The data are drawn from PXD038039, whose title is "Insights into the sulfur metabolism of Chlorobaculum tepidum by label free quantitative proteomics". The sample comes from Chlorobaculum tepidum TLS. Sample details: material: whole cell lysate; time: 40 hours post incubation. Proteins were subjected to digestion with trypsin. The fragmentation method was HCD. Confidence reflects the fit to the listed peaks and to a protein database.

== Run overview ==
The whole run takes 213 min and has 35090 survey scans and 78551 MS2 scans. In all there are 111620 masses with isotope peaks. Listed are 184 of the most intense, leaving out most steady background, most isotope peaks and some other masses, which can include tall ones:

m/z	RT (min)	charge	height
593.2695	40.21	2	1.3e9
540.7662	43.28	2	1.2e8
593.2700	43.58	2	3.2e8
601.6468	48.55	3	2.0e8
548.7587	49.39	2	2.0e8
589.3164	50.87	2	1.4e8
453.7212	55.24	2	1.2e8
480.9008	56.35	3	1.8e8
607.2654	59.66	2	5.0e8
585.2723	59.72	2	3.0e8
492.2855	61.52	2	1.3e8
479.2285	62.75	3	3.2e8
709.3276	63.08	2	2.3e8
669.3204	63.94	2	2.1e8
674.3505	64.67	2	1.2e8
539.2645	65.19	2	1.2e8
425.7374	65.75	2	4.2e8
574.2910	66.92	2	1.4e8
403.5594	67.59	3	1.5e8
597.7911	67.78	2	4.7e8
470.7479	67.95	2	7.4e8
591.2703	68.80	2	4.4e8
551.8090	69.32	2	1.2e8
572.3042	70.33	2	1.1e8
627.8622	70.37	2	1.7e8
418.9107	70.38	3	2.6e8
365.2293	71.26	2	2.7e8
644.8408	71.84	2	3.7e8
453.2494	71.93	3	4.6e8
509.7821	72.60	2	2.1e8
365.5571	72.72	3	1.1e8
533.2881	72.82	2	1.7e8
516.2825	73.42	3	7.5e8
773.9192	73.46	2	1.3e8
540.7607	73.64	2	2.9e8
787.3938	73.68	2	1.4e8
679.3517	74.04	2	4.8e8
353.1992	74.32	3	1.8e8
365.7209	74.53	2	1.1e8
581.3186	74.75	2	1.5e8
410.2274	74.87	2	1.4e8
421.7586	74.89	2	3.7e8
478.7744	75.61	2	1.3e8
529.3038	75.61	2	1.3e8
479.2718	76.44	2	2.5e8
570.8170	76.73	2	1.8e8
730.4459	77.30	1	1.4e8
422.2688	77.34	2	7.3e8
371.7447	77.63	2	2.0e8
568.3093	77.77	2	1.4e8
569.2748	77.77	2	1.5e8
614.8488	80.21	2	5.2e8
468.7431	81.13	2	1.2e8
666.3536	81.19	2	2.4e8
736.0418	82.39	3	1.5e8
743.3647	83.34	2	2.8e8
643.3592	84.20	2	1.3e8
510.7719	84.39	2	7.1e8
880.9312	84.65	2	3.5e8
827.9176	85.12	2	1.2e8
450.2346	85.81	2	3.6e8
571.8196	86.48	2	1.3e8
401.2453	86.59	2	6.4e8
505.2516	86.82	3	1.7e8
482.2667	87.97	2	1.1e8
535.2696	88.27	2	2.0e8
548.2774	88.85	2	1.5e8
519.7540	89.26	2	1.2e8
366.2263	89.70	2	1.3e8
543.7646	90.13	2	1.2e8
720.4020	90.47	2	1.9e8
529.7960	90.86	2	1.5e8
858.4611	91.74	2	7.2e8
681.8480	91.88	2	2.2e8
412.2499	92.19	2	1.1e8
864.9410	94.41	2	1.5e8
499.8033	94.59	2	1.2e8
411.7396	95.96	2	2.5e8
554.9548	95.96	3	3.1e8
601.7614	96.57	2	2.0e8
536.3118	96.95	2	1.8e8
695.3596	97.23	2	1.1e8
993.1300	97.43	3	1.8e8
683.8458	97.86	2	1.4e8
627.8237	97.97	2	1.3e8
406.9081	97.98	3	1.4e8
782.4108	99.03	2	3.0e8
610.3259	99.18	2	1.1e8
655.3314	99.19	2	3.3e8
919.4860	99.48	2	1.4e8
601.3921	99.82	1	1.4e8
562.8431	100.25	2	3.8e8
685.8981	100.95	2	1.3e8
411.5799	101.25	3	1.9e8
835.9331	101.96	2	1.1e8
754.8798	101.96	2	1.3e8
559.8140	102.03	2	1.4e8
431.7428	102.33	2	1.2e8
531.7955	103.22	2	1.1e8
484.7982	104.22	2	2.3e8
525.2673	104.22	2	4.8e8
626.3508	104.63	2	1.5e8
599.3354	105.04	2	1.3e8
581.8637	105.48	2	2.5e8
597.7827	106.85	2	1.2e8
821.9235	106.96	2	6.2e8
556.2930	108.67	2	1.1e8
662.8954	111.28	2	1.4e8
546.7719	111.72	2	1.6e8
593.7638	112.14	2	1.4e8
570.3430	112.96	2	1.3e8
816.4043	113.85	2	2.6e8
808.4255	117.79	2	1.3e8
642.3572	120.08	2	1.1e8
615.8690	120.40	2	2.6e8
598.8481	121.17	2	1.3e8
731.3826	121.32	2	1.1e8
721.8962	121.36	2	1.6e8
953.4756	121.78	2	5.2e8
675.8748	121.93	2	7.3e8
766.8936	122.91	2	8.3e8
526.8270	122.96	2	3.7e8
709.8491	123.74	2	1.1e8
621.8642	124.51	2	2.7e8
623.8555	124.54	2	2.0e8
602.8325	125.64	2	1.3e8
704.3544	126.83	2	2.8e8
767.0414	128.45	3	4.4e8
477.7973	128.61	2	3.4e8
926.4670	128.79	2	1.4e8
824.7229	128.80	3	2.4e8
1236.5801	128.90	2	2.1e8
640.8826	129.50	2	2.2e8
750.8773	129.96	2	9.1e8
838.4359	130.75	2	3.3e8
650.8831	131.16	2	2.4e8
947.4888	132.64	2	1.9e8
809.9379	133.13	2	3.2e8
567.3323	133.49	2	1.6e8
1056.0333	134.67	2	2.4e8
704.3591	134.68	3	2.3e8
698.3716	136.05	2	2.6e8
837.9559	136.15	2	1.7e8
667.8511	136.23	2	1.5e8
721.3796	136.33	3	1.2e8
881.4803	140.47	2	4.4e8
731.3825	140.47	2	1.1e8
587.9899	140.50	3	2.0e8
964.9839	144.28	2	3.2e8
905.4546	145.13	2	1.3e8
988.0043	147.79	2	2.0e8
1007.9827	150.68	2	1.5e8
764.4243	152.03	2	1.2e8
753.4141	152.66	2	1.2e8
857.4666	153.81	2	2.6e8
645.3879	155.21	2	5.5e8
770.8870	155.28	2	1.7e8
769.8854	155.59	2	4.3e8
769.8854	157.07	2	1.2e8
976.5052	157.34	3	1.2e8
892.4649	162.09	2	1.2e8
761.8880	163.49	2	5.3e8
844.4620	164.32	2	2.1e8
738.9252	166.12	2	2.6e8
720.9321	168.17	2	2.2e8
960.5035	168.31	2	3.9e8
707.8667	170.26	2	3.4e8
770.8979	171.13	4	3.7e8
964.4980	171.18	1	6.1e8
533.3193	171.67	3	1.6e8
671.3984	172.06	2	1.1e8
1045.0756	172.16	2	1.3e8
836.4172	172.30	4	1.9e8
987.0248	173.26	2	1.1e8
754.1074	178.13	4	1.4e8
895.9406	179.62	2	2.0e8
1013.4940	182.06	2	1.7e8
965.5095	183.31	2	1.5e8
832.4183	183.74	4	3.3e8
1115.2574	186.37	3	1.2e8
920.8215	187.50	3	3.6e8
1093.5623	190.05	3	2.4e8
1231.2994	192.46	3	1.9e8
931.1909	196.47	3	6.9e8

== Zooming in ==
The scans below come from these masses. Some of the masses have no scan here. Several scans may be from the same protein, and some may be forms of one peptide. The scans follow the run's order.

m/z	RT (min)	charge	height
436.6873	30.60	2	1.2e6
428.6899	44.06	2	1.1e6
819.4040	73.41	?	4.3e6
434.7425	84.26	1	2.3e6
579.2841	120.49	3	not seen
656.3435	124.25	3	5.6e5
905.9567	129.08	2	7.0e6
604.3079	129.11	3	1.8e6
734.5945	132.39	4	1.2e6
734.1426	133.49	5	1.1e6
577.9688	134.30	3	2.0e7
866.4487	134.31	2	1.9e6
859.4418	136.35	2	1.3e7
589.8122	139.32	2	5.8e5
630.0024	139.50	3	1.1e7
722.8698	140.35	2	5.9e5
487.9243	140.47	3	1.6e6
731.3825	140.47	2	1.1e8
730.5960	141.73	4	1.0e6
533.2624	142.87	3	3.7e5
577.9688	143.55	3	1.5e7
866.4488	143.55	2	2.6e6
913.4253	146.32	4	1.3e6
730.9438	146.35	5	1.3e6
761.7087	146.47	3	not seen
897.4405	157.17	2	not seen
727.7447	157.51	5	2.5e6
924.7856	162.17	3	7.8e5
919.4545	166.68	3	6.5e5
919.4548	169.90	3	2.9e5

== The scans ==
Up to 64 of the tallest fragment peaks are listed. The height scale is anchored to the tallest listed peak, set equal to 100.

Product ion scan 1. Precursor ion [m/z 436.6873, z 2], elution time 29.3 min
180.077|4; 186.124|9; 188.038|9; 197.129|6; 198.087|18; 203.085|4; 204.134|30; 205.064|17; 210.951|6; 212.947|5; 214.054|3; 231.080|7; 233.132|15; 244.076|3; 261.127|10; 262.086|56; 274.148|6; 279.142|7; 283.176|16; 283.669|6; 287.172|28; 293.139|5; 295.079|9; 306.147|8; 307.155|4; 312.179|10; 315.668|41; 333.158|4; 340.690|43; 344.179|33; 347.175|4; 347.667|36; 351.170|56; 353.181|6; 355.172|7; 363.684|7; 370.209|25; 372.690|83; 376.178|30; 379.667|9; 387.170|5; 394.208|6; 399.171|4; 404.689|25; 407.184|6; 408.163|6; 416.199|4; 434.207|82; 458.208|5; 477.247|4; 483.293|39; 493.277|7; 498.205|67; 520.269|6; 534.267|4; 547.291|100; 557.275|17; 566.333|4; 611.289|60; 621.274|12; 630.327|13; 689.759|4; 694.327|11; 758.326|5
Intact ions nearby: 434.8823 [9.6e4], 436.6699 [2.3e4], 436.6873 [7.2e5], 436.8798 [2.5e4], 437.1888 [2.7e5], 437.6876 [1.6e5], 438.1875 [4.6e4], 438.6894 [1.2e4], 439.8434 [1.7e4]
Proposed peptide: GGM[Oxidation]IMM[Dioxidation]GK
Reliability: about even
Competing matches: GGM[Oxidation]IM[Dioxidation]MGK, less likely
Too few site-determining ions to place the modification firmly.
Protein: Serine hydroxymethyltransferase (glyA, Q8KC36)
Annotated peaks, taking the likeliest candidate:
  186.124 y2-H2O
  198.087 b3-CH4SO
  204.134 y2
  244.076 b3-H2O
  262.086 b3
  306.147 y5 2+
  347.667 y6-CH4SO 2+
  379.667 y6 2+
  404.689 prec-CH4SO 2+
  408.163 int. IMM[Dioxidation]
  498.205 y4
  611.289 y5
  694.327 y6-CH4SO
  758.326 y6

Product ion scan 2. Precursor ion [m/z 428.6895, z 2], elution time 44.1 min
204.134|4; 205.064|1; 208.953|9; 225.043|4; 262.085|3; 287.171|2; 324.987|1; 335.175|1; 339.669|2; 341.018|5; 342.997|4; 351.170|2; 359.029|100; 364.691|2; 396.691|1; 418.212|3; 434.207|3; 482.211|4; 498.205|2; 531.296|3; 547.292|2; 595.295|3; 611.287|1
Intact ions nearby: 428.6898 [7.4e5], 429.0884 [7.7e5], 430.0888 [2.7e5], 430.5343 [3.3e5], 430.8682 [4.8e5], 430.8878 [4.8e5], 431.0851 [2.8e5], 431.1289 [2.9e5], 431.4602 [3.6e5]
Proposed peptide: GGM[Oxidation]IMM[Oxidation]GK
Reliability: about even
Competing matches: GGM[Oxidation]IM[Oxidation]MGK, about even
Too few site-determining ions to place the modification firmly.
Protein: Serine hydroxymethyltransferase (glyA, Q8KC36)
Annotated peaks, taking the likeliest candidate:
  204.134 y2
  262.085 b3
  287.171 y3-CH4SO
  351.170 y3
  396.691 prec-CH4SO 2+
  418.212 y4-CH4SO
  482.211 y4
  531.296 y5-CH4SO
  595.295 y5

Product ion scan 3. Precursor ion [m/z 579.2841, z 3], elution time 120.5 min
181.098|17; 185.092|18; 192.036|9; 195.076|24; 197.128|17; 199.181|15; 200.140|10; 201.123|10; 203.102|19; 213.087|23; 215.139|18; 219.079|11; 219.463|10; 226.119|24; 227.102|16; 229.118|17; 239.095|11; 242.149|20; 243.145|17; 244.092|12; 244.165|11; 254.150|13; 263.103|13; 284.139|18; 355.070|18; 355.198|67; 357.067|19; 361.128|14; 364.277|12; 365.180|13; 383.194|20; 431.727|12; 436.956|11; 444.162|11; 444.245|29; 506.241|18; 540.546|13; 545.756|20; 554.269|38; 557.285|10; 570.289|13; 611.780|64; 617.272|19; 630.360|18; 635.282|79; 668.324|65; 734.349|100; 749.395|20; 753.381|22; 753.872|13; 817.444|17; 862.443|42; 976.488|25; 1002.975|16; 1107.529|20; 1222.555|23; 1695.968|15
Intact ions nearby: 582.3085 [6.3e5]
Proposed peptide: ETGIIDMNKVEEMAR
Reliability: almost certain
Protein: Serine hydroxymethyltransferase (glyA, Q8KC36)
Annotated peaks:
  201.123 int. ID-CO
  203.102 a2
  213.087 b2-H2O
  229.118 int. ID
  243.145 int. NK
  383.194 b4-H2O
  431.727 y7 2+
  506.241 y4
  545.756 y9-NH3 2+
  554.269 y9 2+
  611.780 y10 2+
  617.272 y5-H2O
  635.282 y5
  668.324 y11 2+
  734.349 y6
  753.381 y13 2+
  862.443 y7
  976.488 y8
  1107.529 y9
  1222.555 y10

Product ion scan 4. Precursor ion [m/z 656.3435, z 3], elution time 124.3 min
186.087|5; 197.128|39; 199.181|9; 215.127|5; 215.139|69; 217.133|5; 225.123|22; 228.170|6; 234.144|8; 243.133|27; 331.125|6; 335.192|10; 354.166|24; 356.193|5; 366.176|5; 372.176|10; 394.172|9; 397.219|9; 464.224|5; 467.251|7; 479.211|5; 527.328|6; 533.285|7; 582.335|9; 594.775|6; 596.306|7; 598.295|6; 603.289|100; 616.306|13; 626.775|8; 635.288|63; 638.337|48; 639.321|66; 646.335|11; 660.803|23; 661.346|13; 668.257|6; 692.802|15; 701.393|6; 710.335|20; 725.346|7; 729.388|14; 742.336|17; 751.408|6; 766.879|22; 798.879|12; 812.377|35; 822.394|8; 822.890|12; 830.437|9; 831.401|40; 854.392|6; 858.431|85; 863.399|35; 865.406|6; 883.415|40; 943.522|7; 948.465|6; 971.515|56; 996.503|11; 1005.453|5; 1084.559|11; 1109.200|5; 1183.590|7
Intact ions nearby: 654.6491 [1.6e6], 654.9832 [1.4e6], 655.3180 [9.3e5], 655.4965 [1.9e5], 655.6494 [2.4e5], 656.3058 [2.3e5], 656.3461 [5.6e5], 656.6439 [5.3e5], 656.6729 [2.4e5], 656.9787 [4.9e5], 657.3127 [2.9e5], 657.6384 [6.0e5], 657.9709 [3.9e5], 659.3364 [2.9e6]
Proposed peptide: RQTETLELIASENFTSK
Reliability: almost certain
Protein: Serine hydroxymethyltransferase (glyA, Q8KC36)
Annotated peaks:
  234.144 y2
  331.125 int. SEN
  335.192 y3
  356.193 b6-H2O 2+
  596.306 y5
  598.295 b5-H2O
  616.306 b5
  701.393 a6
  725.346 y6
  729.388 b6
  812.377 y7
  830.437 a7
  858.431 b7
  865.406 y8-H2O
  883.415 y8
  943.522 a8
  971.515 b8
  996.503 y9

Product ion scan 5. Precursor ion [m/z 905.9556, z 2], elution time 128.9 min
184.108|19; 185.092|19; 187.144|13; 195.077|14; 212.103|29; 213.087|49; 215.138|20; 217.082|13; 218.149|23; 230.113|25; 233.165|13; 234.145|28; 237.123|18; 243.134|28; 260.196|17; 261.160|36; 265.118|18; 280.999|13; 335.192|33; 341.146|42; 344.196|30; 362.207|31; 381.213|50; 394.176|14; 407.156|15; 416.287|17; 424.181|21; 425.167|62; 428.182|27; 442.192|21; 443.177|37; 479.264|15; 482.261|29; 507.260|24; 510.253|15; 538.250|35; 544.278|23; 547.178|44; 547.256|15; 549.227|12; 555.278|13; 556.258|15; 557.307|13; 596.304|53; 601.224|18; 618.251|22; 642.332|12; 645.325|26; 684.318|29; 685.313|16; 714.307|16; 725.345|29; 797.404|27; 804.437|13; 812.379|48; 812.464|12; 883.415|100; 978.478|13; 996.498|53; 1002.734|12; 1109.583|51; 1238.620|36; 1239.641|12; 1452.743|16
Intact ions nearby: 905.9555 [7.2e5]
Compared with scan 4, the neutral mass is about 156.11 Da lighter. The peaks in common include scan 4's y2, y3, y5, y6, y7, y8 and y9.
Proposed peptide: QTETLELIASENFTSK
Reliability: almost certain
Protein: Serine hydroxymethyltransferase (glyA, Q8KC36)
Annotated peaks:
  187.144 int. TL-CO
  212.103 b2-H2O
  213.087 b2-NH3
  215.138 int. TL
  217.082 int. SE
  230.113 b2
  234.145 y2
  243.134 int. LE
  335.192 y3
  341.146 b3-H2O
  442.192 b4-H2O
  443.177 b4-NH3
  482.261 y4
  555.278 b5-H2O
  556.258 b5-NH3
  596.304 y5
  684.318 b6-H2O
  725.345 y6
  797.404 b7-H2O
  812.379 y7
  883.415 y8
  996.498 y9
  1109.583 y10
  1238.620 y11

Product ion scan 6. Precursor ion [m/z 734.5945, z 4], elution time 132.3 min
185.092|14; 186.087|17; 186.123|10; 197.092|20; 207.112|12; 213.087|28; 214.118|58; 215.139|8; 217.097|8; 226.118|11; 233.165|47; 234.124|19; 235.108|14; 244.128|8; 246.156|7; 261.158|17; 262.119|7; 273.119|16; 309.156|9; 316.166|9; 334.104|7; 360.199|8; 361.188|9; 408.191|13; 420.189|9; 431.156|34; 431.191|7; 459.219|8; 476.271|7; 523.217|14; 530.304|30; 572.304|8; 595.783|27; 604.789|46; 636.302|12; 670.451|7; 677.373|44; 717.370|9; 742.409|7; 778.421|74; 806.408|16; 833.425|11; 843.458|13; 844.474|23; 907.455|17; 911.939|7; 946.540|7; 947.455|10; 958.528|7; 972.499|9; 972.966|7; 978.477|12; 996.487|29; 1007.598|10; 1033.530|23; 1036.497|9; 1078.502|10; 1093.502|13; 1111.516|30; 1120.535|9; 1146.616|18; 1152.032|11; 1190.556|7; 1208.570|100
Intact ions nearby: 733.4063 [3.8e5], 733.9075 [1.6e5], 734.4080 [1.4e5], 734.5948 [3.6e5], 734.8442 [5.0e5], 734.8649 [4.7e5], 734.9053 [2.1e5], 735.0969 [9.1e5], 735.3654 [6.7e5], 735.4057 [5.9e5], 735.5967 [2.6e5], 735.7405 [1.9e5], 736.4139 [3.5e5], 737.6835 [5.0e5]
Proposed peptide: VNFSGQFFDAHSYGVDKETGIIDM[Oxidation]NK
Reliability: almost certain
Protein: Serine hydroxymethyltransferase (glyA, Q8KC36)
Annotated peaks:
  186.123 a2
  197.092 b2-NH3
  214.118 b2
  244.128 y2-NH3
  261.158 y2
  273.119 int. SGQ
  361.188 b3
  408.191 y3
  420.189 int. FSGQ
  431.191 b4-NH3
  459.219 y4-CH4SO
  523.217 y4
  572.304 y5-CH4SO
  636.302 y5
  742.409 y7-CH4SO
  806.408 y7
  843.458 y8-CH4SO
  907.455 y8
  911.939 y16 2+
  947.455 y17 2+
  972.499 y9-CH4SO
  1036.497 y9
  1078.502 y19 2+
  1152.032 y20 2+
Probable second peptide in the scan: IEGEVHPSAILVNPSAITVEK (3+, m/z 735.07): y4 476.271, y8 844.474, b10 1033.530, b11 1146.616

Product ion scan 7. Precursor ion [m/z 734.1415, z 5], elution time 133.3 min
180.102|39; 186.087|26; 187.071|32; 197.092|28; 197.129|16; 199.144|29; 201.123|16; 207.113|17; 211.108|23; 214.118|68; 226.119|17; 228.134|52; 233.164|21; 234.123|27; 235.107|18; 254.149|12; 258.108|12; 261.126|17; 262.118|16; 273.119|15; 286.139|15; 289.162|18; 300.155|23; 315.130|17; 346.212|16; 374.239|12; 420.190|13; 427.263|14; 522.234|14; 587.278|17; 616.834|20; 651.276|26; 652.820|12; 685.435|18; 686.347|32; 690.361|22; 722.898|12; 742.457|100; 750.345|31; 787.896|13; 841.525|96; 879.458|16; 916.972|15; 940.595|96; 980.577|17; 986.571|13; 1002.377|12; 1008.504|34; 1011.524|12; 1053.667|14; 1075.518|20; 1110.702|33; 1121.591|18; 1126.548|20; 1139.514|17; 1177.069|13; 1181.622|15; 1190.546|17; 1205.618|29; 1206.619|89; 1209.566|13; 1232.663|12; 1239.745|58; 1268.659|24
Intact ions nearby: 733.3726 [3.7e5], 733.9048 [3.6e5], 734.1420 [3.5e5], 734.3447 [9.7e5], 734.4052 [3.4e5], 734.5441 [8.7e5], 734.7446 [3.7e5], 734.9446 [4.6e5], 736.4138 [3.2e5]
Proposed peptide: VNFSGQFFDAHSYGVDKETGIIDM[Oxidation]NKVEEM[Oxidation]AR
Reliability: about even
Protein: Serine hydroxymethyltransferase (glyA, Q8KC36), if the peptide is right
Annotated peaks:
  197.092 b2-NH3
  214.118 b2
  522.234 y4
  587.278 y5-CH4SO
  651.276 y5
  686.347 y6-CH4SO
  750.345 y6
  1075.518 y9-CH4SO
  1139.514 y9
  1190.546 y10-CH4SO

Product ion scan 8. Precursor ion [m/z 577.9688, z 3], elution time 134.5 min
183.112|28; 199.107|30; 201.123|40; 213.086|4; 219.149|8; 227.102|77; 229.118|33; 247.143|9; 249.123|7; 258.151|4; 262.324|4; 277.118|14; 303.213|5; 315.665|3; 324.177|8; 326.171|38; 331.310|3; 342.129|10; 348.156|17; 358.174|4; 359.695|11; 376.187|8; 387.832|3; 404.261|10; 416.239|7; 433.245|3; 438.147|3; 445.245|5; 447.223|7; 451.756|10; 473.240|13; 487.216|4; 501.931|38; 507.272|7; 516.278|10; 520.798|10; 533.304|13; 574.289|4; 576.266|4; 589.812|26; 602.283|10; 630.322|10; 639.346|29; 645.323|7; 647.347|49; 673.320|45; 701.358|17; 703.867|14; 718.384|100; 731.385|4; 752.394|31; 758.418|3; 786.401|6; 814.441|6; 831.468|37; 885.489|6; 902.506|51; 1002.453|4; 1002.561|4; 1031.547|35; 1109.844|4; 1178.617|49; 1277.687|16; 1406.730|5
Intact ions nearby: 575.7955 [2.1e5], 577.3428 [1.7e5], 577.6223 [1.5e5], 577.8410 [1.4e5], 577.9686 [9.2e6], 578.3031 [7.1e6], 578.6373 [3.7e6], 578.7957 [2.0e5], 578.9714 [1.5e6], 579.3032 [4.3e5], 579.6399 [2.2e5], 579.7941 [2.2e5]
Proposed peptide: LDPEVFEAIANETKR
Reliability: almost certain
Protein: Serine hydroxymethyltransferase (glyA, Q8KC36)
Annotated peaks:
  199.107 int. PE-CO
  201.123 a2
  213.086 int. DP
  219.149 int. VF-CO
  227.102 int. PE
  229.118 b2
  247.143 int. VF
  249.123 int. FE-CO
  258.151 y4-H2O 2+
  277.118 int. FE
  303.213 y2
  315.665 y5-NH3 2+
  324.177 y5 2+
  326.171 b3
  342.129 int. DPE
  348.156 int. FEA
  358.174 int. EVF-H2O
  359.695 y6 2+
  376.187 int. EVF
  404.261 y3
  416.239 y7 2+
  447.223 int. VFEA
  451.756 y8 2+
  473.240 int. PEVF
  501.931 y13 3+
  507.272 y9-H2O 2+
  516.278 y9 2+
  533.304 y4
  589.812 y10 2+
  602.283 int. PEVFE
  630.322 y5-NH3
  639.346 y11 2+
  647.347 y5
  673.320 int. PEVFEA
  703.867 y12 2+
  718.384 y6
  752.394 y13 2+
  814.441 y7-NH3
  831.468 y7
  902.506 y8
  1031.547 y9
  1178.617 y10
  1277.687 y11
  1406.730 y12

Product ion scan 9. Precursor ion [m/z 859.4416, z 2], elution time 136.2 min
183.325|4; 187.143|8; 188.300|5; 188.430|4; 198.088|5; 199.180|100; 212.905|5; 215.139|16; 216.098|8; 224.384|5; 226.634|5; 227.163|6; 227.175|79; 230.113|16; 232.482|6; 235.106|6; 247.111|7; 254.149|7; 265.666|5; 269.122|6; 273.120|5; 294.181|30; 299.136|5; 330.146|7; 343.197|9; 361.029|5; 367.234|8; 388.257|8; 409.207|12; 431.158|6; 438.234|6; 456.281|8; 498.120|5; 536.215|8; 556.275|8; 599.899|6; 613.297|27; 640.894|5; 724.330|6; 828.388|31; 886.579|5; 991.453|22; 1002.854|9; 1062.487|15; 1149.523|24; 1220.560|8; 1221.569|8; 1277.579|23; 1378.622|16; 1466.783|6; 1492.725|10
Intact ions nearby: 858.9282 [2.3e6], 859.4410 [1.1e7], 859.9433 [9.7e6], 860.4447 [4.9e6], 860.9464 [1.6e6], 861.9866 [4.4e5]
Proposed peptide: LIITGASAYSQGFDFK
Reliability: almost certain
Protein: Serine hydroxymethyltransferase (glyA, Q8KC36)
Annotated peaks:
  187.143 int. IT-CO
  198.088 int. SQ-H2O
  199.180 a2
  215.139 int. IT
  216.098 int. SQ
  227.175 b2
  230.113 int. TGA
  235.106 int. AY
  273.120 int. SQG
  294.181 y2
  343.197 int. ITGA
  409.207 y3
  556.275 y4
  613.297 y5
  724.330 y6-NH3
  828.388 y7
  991.453 y8
  1062.487 y9
  1149.523 y10
  1220.560 y11
  1221.569 y11 isotope
  1277.579 y12
  1378.622 y13

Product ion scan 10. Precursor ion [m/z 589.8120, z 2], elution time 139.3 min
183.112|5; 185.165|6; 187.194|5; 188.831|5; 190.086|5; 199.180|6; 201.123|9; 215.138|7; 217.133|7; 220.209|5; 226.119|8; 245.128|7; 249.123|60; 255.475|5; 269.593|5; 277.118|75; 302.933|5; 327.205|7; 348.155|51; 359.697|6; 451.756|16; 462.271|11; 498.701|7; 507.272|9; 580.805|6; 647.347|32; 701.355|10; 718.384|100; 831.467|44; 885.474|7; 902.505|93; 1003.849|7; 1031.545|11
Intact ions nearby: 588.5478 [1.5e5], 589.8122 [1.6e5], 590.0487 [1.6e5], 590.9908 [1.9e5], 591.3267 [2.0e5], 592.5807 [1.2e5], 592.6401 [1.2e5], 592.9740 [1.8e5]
Compared with scan 8, the neutral mass is about 553.28 Da lighter. Recurring here: that scan's y5, y6, y6 2+, y7, y8, y8 2+ and y9.
Proposed peptide: FEAIANETKR
Reliability: almost certain
Protein: Serine hydroxymethyltransferase (glyA, Q8KC36)
Annotated peaks:
  249.123 a2
  277.118 b2
  348.155 b3
  359.697 y6 2+
  451.756 y8 2+
  507.272 y9-H2O 2+
  580.805 prec-H2O 2+
  647.347 y5
  701.355 y6-NH3
  718.384 y6
  831.467 y7
  885.474 y8-NH3
  902.505 y8
  1031.545 y9

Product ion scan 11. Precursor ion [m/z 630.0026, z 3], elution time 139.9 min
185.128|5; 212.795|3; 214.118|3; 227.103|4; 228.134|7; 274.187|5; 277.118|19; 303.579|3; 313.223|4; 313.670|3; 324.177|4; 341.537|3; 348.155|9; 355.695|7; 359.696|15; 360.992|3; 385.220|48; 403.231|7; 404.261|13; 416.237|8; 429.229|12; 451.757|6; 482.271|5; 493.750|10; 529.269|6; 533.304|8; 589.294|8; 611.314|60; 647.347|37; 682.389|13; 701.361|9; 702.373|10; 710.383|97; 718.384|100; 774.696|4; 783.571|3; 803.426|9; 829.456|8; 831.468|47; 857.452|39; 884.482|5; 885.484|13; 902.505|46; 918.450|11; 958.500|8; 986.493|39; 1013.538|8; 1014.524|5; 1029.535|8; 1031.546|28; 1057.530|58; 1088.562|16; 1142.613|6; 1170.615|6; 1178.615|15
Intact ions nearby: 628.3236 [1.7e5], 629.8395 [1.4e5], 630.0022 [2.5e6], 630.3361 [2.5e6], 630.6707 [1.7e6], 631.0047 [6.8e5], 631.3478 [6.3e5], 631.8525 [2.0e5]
Relative to scan 8, this peptide measures about 156.10 Da heavier. Shared peaks include scan 8's y6, y6 2+, y7, y7 2+, y8, y8 2+, y9 and y10. Moved by the same mass: scan 8's b2 to 385.220 (b3 here), b3 to 482.271 (b4 here).
Proposed peptide: RLDPEVFEAIANETKR
Reliability: almost certain
Protein: Serine hydroxymethyltransferase (glyA, Q8KC36)
Annotated peaks:
  185.128 int. AI
  227.103 int. PE
  277.118 int. FE
  324.177 y5 2+
  348.155 int. FEA
  355.695 b6 2+
  359.696 y6 2+
  385.220 b3
  404.261 y3
  416.237 y7 2+
  429.229 b7 2+
  451.757 y8 2+
  482.271 b4
  493.750 b8 2+
  529.269 b9 2+
  533.304 y4
  611.314 b5
  647.347 y5
  682.389 a6
  701.361 y6-NH3
  710.383 b6
  718.384 y6
  829.456 a7
  831.468 y7
  857.452 b7
  885.484 y8-NH3
  902.505 y8
  958.500 a8
  986.493 b8
  1013.538 y9-H2O
  1014.524 y9-NH3
  1029.535 a9
  1031.546 y9
  1057.530 b9
  1142.613 a10
  1170.615 b10
  1178.615 y10

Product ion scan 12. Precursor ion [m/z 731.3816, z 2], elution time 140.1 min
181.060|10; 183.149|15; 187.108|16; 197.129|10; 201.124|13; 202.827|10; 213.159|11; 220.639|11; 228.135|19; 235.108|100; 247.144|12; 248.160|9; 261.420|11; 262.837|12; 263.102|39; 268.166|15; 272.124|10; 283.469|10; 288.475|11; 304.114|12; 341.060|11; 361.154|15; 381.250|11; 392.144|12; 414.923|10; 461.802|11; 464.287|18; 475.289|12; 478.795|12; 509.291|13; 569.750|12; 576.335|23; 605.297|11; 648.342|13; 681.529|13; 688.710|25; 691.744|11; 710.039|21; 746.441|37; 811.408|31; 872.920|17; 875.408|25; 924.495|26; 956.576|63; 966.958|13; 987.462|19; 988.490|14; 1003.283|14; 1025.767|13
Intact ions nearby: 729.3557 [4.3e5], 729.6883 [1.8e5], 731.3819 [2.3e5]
Proposed peptide: DFENPLGLTINTK
Reliability: almost certain
Protein: Serine hydroxymethyltransferase (glyA, Q8KC36)
Annotated peaks:
  235.108 a2
  248.160 y2
  263.102 b2
  268.166 int. PLG
  381.250 int. PLGL
  392.144 b3
  475.289 y4
  478.795 y9 2+
  576.335 y5
  746.441 y7
  956.576 y9

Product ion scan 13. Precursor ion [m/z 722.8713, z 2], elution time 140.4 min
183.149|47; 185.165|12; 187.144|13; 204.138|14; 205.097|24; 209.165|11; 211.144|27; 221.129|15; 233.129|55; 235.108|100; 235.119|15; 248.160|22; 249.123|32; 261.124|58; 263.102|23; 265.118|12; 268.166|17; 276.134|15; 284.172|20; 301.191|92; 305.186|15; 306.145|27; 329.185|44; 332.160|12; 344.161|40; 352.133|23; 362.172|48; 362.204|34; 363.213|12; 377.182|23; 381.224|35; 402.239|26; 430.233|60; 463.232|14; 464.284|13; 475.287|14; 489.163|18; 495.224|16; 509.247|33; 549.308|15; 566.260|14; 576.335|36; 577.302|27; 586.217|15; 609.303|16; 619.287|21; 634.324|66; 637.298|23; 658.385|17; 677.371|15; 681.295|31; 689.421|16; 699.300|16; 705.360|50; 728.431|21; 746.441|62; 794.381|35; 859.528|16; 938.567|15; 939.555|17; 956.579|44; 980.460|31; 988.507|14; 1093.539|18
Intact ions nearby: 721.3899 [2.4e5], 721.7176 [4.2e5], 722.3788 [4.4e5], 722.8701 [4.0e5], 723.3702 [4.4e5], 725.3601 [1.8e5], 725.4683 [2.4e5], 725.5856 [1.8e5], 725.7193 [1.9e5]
Relative to scan 12, this peptide measures about 17.02 Da lighter. The peaks in common include scan 12's b2, y2, y4, y5, y7 and y9.
Proposed peptide: DFEN[Ammonia-loss]PLGLTINTK
Reliability: more likely than not
Protein: Serine hydroxymethyltransferase (glyA, Q8KC36), if the peptide is right
Annotated peaks:
  235.108 a2
  248.160 y2
  263.102 b2
  268.166 int. PLG
  362.204 y3
  430.233 int. TINT
  475.287 y4
  489.163 b4
  576.335 y5
  586.217 b5
  681.295 b6-H2O
  689.421 y6
  699.300 b6
  728.431 y7-H2O
  746.441 y7
  859.528 y8
  938.567 y9-H2O
  939.555 y9-NH3
  956.579 y9

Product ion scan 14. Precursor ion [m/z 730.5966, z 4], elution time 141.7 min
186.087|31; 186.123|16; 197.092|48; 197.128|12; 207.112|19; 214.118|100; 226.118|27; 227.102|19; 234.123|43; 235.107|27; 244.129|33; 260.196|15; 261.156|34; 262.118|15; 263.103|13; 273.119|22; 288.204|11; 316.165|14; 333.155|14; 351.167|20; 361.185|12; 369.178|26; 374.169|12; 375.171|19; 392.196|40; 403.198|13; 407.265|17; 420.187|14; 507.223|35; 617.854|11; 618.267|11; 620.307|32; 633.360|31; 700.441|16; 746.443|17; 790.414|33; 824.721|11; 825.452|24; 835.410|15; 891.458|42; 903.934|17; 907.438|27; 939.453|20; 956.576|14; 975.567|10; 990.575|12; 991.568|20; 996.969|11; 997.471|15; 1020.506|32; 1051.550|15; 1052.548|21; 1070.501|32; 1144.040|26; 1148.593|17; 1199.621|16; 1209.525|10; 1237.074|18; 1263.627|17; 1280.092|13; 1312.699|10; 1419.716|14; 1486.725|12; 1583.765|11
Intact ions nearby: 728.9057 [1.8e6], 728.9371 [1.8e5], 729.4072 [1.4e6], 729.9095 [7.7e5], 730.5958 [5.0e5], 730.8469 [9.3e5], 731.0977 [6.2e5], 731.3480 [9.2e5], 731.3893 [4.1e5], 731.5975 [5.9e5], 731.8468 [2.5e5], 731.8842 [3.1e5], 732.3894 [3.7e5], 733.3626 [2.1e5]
Against scan 6, the neutral mass is about 15.99 Da lighter. Shared peaks include scan 6's b2, b3 and y2. Shifted by that mass: scan 6's y3 to 392.196, y4 to 507.223, y5 to 620.307, y7 to 790.414, y8 to 891.458.
Proposed peptide: VNFSGQFFDAHSYGVDKETGIIDMNK
Reliability: almost certain
Protein: Serine hydroxymethyltransferase (glyA, Q8KC36)
Annotated peaks:
  186.087 int. GQ
  186.123 a2
  197.092 b2-NH3
  207.112 int. FS-CO
  214.118 b2
  234.123 int. NF-CO
  235.107 int. FS
  244.129 y2-NH3
  261.156 y2
  262.118 int. NF
  263.103 int. FD
  273.119 int. SGQ
  333.155 int. GQF
  361.185 b3
  375.171 y3-NH3
  392.196 y3
  420.187 int. FSGQ
  507.223 y4
  620.307 y5
  790.414 y7
  824.721 y22 3+
  835.410 y15 2+
  891.458 y8
  903.934 y16 2+
  939.453 y17 2+
  996.969 y18 2+
  997.471 y18 2+ isotope
  1020.506 y9
  1070.501 y19 2+
  1144.040 y20 2+
  1148.593 y10
  1263.627 y11
  1280.092 y23 2+
  1419.716 y13

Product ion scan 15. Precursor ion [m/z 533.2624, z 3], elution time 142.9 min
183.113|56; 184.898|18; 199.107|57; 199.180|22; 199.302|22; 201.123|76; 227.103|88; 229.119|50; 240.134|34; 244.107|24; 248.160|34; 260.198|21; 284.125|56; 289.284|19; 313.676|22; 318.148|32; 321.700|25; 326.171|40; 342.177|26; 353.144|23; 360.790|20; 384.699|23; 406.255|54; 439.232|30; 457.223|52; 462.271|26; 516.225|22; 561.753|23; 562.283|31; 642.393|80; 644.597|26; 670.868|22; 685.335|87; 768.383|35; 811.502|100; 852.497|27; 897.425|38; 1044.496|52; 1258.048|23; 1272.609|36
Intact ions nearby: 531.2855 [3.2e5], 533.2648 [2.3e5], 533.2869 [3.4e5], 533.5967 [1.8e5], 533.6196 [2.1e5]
Proposed peptide: LDPEVFEAIANETK with a sodium ion in place of a proton (+21.982 Da); the site is not settled
Reliability: about even
Protein: Serine hydroxymethyltransferase (glyA, Q8KC36), if the peptide is right
Annotated peaks:
  201.123 a2
  229.119 b2
  248.160 y2
  284.125 y5-NH3 2+
  326.171 b3
  384.699 y7 2+
  457.223 y12 3+
  685.335 y12 2+
  768.383 y7
  897.425 y8
  1044.496 y9
  1272.609 y11

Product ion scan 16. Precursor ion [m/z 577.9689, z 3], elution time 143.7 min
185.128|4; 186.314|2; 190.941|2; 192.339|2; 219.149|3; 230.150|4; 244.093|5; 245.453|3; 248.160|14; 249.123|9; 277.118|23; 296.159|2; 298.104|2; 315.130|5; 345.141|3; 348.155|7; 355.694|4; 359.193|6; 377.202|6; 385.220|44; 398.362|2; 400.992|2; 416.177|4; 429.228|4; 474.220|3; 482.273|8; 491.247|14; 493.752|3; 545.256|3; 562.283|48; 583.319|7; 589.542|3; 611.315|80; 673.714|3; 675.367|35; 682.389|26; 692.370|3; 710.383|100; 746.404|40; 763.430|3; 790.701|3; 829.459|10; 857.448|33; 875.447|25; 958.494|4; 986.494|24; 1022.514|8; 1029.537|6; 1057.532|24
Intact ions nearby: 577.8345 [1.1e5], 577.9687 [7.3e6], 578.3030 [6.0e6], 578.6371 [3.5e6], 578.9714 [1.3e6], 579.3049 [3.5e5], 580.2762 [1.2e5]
Compared with scan 11, this peptide measures about 156.10 Da lighter. Recurring here: that scan's b5, b6, b6 2+, b7, b7 2+, b8, b8 2+ and b9. Moved by the same mass: that scan's y3 to 248.160 (y2 here), y4 to 377.202 (y3 here), y5 to 491.247 (y4 here), y6 to 562.283 (y5 here), y7 to 675.367 (y6 here).
Proposed peptide: RLDPEVFEAIANETK
Reliability: almost certain
Protein: Serine hydroxymethyltransferase (glyA, Q8KC36)
Annotated peaks:
  185.128 int. AI
  230.150 y2-H2O
  244.093 int. NE
  248.160 y2
  249.123 int. FE-CO
  277.118 int. FE
  315.130 int. ANE
  345.141 int. NET
  348.155 int. FEA
  355.694 b6 2+
  359.193 y3-H2O
  377.202 y3
  385.220 b3
  416.177 int. ANET
  429.228 b7 2+
  474.220 y4-NH3
  482.273 b4
  491.247 y4
  493.752 b8 2+
  545.256 y5-NH3
  562.283 y5
  583.319 a5
  611.315 b5
  675.367 y6
  682.389 a6
  692.370 b6-H2O
  710.383 b6
  746.404 y7
  829.459 a7
  857.448 b7
  875.447 y8
  958.494 a8
  986.494 b8
  1022.514 y9
  1029.537 a9
  1057.532 b9

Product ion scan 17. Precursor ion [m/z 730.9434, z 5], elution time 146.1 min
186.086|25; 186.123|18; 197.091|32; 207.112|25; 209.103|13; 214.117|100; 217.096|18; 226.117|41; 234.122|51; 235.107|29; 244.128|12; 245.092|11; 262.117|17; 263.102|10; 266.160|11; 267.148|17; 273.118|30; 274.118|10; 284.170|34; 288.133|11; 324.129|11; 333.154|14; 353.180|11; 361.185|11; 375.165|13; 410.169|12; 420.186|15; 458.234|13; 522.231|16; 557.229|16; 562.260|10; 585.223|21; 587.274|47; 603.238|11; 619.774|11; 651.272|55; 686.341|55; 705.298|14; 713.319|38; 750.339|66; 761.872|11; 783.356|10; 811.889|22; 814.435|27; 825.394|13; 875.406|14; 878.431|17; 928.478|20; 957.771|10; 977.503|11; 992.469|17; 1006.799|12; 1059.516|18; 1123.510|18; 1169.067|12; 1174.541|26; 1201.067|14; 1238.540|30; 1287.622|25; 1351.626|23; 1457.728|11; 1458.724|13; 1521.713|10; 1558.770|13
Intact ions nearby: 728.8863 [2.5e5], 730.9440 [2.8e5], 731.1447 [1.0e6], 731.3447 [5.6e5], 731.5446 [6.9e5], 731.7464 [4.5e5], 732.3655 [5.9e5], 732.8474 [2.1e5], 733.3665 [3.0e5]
Compared with scan 6, this peptide measures about 715.33 Da heavier. Recurring here: scan 6's b2 and b3. Shifted by that mass: scan 6's y3 to 1123.510 (y9 here), y4 to 1238.540 (y10 here), y5 to 1351.626 (y11 here), y7 to 1521.713 (y13 here).
Proposed peptide: VNFSGQFFDAHSYGVDKETGIIDMNKVEEM[Oxidation]AR
Reliability: highly likely
Protein: Serine hydroxymethyltransferase (glyA, Q8KC36)
Annotated peaks:
  186.123 a2
  197.091 b2-NH3
  214.117 b2
  273.118 int. SGQ
  324.129 int. DAH
  333.154 int. GQF
  361.185 b3
  410.169 int. FFD
  420.186 int. FSGQ
  458.234 y4-CH4SO
  522.231 y4
  562.260 y9 2+
  587.274 y5-CH4SO
  619.774 y10 2+
  651.272 y5
  686.341 y6-CH4SO
  750.339 y6
  811.889 y14 2+
  814.435 y7-CH4SO
  878.431 y7
  928.478 y8-CH4SO
  957.771 y25 3+
  992.469 y8
  1006.799 y26 3+
  1059.516 y9-CH4SO
  1123.510 y9
  1169.067 y21-CH4SO 2+
  1174.541 y10-CH4SO
  1201.067 y21 2+
  1238.540 y10
  1287.622 y11-CH4SO
  1351.626 y11
  1457.728 y13-CH4SO
  1458.724 y13-CH4SO isotope
  1521.713 y13
  1558.770 y14-CH4SO

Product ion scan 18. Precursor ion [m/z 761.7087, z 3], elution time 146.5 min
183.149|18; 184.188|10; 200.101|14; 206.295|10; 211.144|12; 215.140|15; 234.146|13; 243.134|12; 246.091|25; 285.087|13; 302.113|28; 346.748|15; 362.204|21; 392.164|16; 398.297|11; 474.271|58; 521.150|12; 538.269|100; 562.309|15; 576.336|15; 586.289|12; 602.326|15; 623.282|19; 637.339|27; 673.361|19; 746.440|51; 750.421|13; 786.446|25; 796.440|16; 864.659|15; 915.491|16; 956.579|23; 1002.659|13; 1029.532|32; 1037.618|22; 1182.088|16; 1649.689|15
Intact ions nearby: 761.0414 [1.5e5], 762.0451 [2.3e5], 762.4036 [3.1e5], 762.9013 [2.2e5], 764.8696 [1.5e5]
Proposed peptide: GGMIM[Oxidation]MGKDFENPLGLTINTK
Reliability: about even
Competing matches: GGMIMM[Oxidation]GKDFENPLGLTINTK, about even
Too few site-determining ions to place the modification firmly.
Protein: Serine hydroxymethyltransferase (glyA, Q8KC36)
Annotated peaks, taking the likeliest candidate:
  246.091 b3
  362.204 y3
  576.336 y5
  746.440 y7
  956.579 y9

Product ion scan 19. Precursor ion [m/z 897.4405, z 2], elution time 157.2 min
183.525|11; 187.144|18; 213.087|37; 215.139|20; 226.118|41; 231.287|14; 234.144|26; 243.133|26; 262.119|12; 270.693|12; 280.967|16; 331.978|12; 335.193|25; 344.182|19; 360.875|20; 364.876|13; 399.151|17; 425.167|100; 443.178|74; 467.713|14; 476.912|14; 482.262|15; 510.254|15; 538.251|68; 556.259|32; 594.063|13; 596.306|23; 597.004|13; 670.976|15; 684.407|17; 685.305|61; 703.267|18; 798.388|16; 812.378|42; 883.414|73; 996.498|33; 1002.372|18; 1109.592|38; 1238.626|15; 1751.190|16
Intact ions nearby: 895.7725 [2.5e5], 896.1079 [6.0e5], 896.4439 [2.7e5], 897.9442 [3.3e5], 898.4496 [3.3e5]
Compared with scan 5, the neutral mass is about 17.03 Da lighter. The peaks in common include that scan's y3, y4, y5, y7, y8, y9, y10 and y11. Moved by the same mass: that scan's b2 to 213.087.
Proposed peptide: [Gln->pyro-Glu]-QTETLELIASENFTSK
Reliability: almost certain
Protein: Serine hydroxymethyltransferase (glyA, Q8KC36)
Annotated peaks:
  187.144 int. TL-CO
  213.087 b2
  215.139 int. TL
  234.144 y2
  243.133 int. LE
  262.119 int. NF
  335.193 y3
  344.182 int. ETL
  425.167 b4-H2O
  443.178 b4
  482.262 y4
  538.251 b5-H2O
  556.259 b5
  596.306 y5
  685.305 b6
  798.388 b7
  812.378 y7
  883.414 y8
  996.498 y9
  1109.592 y10
  1238.626 y11

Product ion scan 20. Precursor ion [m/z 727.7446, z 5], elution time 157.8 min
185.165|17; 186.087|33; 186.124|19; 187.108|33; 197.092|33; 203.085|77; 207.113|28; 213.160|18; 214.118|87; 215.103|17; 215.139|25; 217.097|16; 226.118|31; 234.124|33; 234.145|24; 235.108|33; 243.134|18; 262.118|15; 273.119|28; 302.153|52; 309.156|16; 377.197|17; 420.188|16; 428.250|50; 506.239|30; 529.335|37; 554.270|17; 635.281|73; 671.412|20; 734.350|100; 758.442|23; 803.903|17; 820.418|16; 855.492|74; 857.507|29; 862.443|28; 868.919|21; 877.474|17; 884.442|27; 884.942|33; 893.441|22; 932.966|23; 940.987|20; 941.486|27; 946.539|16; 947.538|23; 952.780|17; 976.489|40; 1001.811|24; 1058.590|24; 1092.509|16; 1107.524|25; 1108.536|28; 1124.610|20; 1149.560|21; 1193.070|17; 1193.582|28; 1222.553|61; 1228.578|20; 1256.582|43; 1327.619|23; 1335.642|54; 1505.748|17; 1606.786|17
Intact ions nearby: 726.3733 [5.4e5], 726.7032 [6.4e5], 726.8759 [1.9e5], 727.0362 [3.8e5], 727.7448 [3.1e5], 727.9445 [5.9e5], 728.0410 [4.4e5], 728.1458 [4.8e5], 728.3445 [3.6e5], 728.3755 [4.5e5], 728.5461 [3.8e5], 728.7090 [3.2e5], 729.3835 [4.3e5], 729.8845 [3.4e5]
Against scan 17, this peptide measures about 15.99 Da lighter. Recurring here: that scan's b2. Moved by the same mass: scan 17's y4 to 506.239, y5 to 635.281, y6 to 734.350, y7 to 862.443, y8 to 976.489.
Proposed peptide: VNFSGQFFDAHSYGVDKETGIIDMNKVEEMAR
Reliability: highly likely
Protein: Serine hydroxymethyltransferase (glyA, Q8KC36)
Annotated peaks:
  186.124 a2
  197.092 b2-NH3
  214.118 b2
  273.119 int. SGQ
  377.197 y3
  420.188 int. FSGQ
  506.239 y4
  554.270 y9 2+
  635.281 y5
  734.350 y6
  803.903 y14 2+
  862.443 y7
  976.489 y8
  1107.524 y9
  1108.536 y9 isotope
  1149.560 y20 2+
  1193.070 y21 2+
  1193.582 y21 2+ isotope
  1222.553 y10
  1335.642 y11
  1505.748 y13
  1606.786 y14

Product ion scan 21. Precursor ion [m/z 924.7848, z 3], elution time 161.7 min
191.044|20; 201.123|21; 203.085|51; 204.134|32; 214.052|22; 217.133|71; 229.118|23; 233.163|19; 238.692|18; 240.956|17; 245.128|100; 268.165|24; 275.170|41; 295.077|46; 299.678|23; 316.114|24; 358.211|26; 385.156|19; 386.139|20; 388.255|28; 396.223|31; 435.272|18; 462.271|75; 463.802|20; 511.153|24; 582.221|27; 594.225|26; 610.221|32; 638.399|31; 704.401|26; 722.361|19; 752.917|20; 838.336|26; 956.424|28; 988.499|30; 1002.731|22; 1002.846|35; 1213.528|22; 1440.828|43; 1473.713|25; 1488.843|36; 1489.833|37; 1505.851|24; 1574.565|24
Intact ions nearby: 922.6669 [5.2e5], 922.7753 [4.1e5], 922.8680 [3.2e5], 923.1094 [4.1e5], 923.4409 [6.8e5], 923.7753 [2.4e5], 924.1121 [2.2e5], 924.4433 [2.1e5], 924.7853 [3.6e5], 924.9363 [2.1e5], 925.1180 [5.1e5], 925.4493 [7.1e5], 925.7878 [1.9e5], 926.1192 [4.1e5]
Proposed peptide: M[Dioxidation]MSEVIDAEVM[Oxidation]PGIQGGPLMHIIAGK
Reliability: less likely
Competing matches: MM[Dioxidation]SEVIDAEVMPGIQGGPLM[Oxidation]HIIAGK, less likely; M[Dioxidation]MSEVIDAEVMPGIQGGPLM[Oxidation]HIIAGK, less likely
Too few site-determining ions to place the modification firmly.
Protein: Serine hydroxymethyltransferase (glyA, Q8KC36), if the peptide is right
Annotated peaks, taking the likeliest candidate:
  204.134 y2
  268.165 int. PGI
  275.170 y3
  295.077 b2
  316.114 int. DAE
  388.255 y4
  396.223 int. PGIQ
  435.272 int. HIIA
  511.153 b4
  610.221 b5
  638.399 y6
  838.336 b7
  1488.843 y15

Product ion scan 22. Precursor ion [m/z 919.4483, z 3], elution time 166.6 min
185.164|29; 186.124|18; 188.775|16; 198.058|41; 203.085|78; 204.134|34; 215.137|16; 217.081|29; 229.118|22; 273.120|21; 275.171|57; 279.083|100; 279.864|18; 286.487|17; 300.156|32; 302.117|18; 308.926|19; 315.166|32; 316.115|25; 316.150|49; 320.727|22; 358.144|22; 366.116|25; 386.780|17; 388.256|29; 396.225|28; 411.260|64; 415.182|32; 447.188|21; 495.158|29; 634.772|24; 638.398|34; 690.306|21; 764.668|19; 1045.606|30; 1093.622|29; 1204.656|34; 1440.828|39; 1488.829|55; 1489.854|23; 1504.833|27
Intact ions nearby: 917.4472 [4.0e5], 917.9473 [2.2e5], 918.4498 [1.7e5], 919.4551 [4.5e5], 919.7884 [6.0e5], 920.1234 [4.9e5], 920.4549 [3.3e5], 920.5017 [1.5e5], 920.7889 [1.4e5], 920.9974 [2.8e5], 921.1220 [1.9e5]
Proposed peptide: MM[Oxidation]SEVIDAEVM[Oxidation]PGIQGGPLMHIIAGK
Reliability: about even
Competing matches: M[Oxidation]MSEVIDAEVM[Oxidation]PGIQGGPLMHIIAGK, less likely
Too few site-determining ions to place the modification firmly.
Protein: Serine hydroxymethyltransferase (glyA, Q8KC36)
Annotated peaks, taking the likeliest candidate:
  186.124 y2-H2O
  204.134 y2
  275.171 y3
  279.083 b2
  300.156 int. IDA
  302.117 b3-CH4SO
  316.115 int. DAE
  316.150 int. SEV
  366.116 b3
  388.256 y4
  396.225 int. PGIQ
  415.182 int. DAEV
  447.188 int. AEVM[Oxidation]
  495.158 b4
  638.398 y6
  1093.622 y11
  1204.656 y12-NH3
  1488.829 y15

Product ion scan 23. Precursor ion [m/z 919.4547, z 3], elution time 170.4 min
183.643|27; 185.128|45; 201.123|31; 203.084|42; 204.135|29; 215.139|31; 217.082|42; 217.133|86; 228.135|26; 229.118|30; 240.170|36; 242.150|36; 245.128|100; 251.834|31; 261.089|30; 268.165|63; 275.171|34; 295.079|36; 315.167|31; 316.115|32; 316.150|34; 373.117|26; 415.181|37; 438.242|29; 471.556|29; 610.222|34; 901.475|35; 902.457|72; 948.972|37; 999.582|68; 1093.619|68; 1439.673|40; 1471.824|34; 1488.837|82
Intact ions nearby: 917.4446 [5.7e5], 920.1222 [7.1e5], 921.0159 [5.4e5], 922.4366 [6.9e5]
Proposed peptide: M[Oxidation]M[Oxidation]SEVIDAEVMPGIQGGPLMHIIAGK
Reliability: about even
Protein: Serine hydroxymethyltransferase (glyA, Q8KC36), if the peptide is right
Annotated peaks:
  204.135 y2
  242.150 int. IAG
  268.165 int. PGI
  275.171 y3
  295.079 b2
  316.115 int. DAE
  316.150 int. SEV
  415.181 int. DAEV
  610.222 b5
  1093.619 y11
  1471.824 y15-NH3
  1488.837 y15

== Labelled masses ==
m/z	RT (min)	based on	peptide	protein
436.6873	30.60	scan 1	GGM[Oxidation]IMM[Dioxidation]GK (site uncertain)	glyA
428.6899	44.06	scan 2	GGM[Oxidation]IMM[Oxidation]GK (site uncertain)	glyA
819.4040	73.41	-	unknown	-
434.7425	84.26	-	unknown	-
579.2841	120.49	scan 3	ETGIIDMNKVEEMAR	glyA
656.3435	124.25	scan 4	RQTETLELIASENFTSK	glyA
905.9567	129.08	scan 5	QTETLELIASENFTSK	glyA
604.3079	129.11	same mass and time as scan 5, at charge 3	QTETLELIASENFTSK	glyA
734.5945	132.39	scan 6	VNFSGQFFDAHSYGVDKETGIIDM[Oxidation]NK	glyA
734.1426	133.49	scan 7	VNFSGQFFDAHSYGVDKETGIIDM[Oxidation]NKVEEM[Oxidation]AR (uncertain)	glyA, if the peptide is right
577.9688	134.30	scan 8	LDPEVFEAIANETKR	glyA
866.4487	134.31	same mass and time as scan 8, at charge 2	LDPEVFEAIANETKR	glyA
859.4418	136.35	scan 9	LIITGASAYSQGFDFK	glyA
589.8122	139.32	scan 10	FEAIANETKR	glyA
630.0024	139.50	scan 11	RLDPEVFEAIANETKR	glyA
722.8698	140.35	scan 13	DFEN[Ammonia-loss]PLGLTINTK (uncertain)	glyA, if the peptide is right
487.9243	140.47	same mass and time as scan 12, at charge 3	DFENPLGLTINTK	glyA
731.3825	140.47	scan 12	DFENPLGLTINTK	glyA
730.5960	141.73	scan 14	VNFSGQFFDAHSYGVDKETGIIDMNK	glyA
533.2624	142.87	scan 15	LDPEVFEAIANETK, carrying a sodium ion in place of a proton (+21.982 Da) at an undetermined site (only a guess)	glyA, if the peptide is right
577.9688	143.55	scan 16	RLDPEVFEAIANETK	glyA
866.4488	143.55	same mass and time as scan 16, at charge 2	RLDPEVFEAIANETK	glyA
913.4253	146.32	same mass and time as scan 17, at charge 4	VNFSGQFFDAHSYGVDKETGIIDMNKVEEM[Oxidation]AR	glyA
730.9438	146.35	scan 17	VNFSGQFFDAHSYGVDKETGIIDMNKVEEM[Oxidation]AR	glyA
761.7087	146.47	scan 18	GGMIM[Oxidation]MGKDFENPLGLTINTK (site uncertain)	glyA
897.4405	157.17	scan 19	[Gln->pyro-Glu]-QTETLELIASENFTSK	glyA
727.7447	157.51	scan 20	VNFSGQFFDAHSYGVDKETGIIDMNKVEEMAR	glyA
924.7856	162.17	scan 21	M[Dioxidation]MSEVIDAEVM[Oxidation]PGIQGGPLMHIIAGK (only a guess)	glyA, if the peptide is right
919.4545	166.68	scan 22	MM[Oxidation]SEVIDAEVM[Oxidation]PGIQGGPLMHIIAGK (site uncertain)	glyA
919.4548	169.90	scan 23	M[Oxidation]M[Oxidation]SEVIDAEVMPGIQGGPLMHIIAGK (uncertain)	glyA, if the peptide is right

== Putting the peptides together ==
- Scans 1, 2, 3, 4, 5, 6, 8, 9, 10, 11, 12, 14, 16, 17, 18, 19, 20 and 22: 14 peptides of Serine hydroxymethyltransferase (glyA, Q8KC36). These scans cover residues 8-39, 131-162, 168-183, 235-255 and 262-287 of its 440 residues. Scans 7, 13, 15, 21 and 23 may belong here too.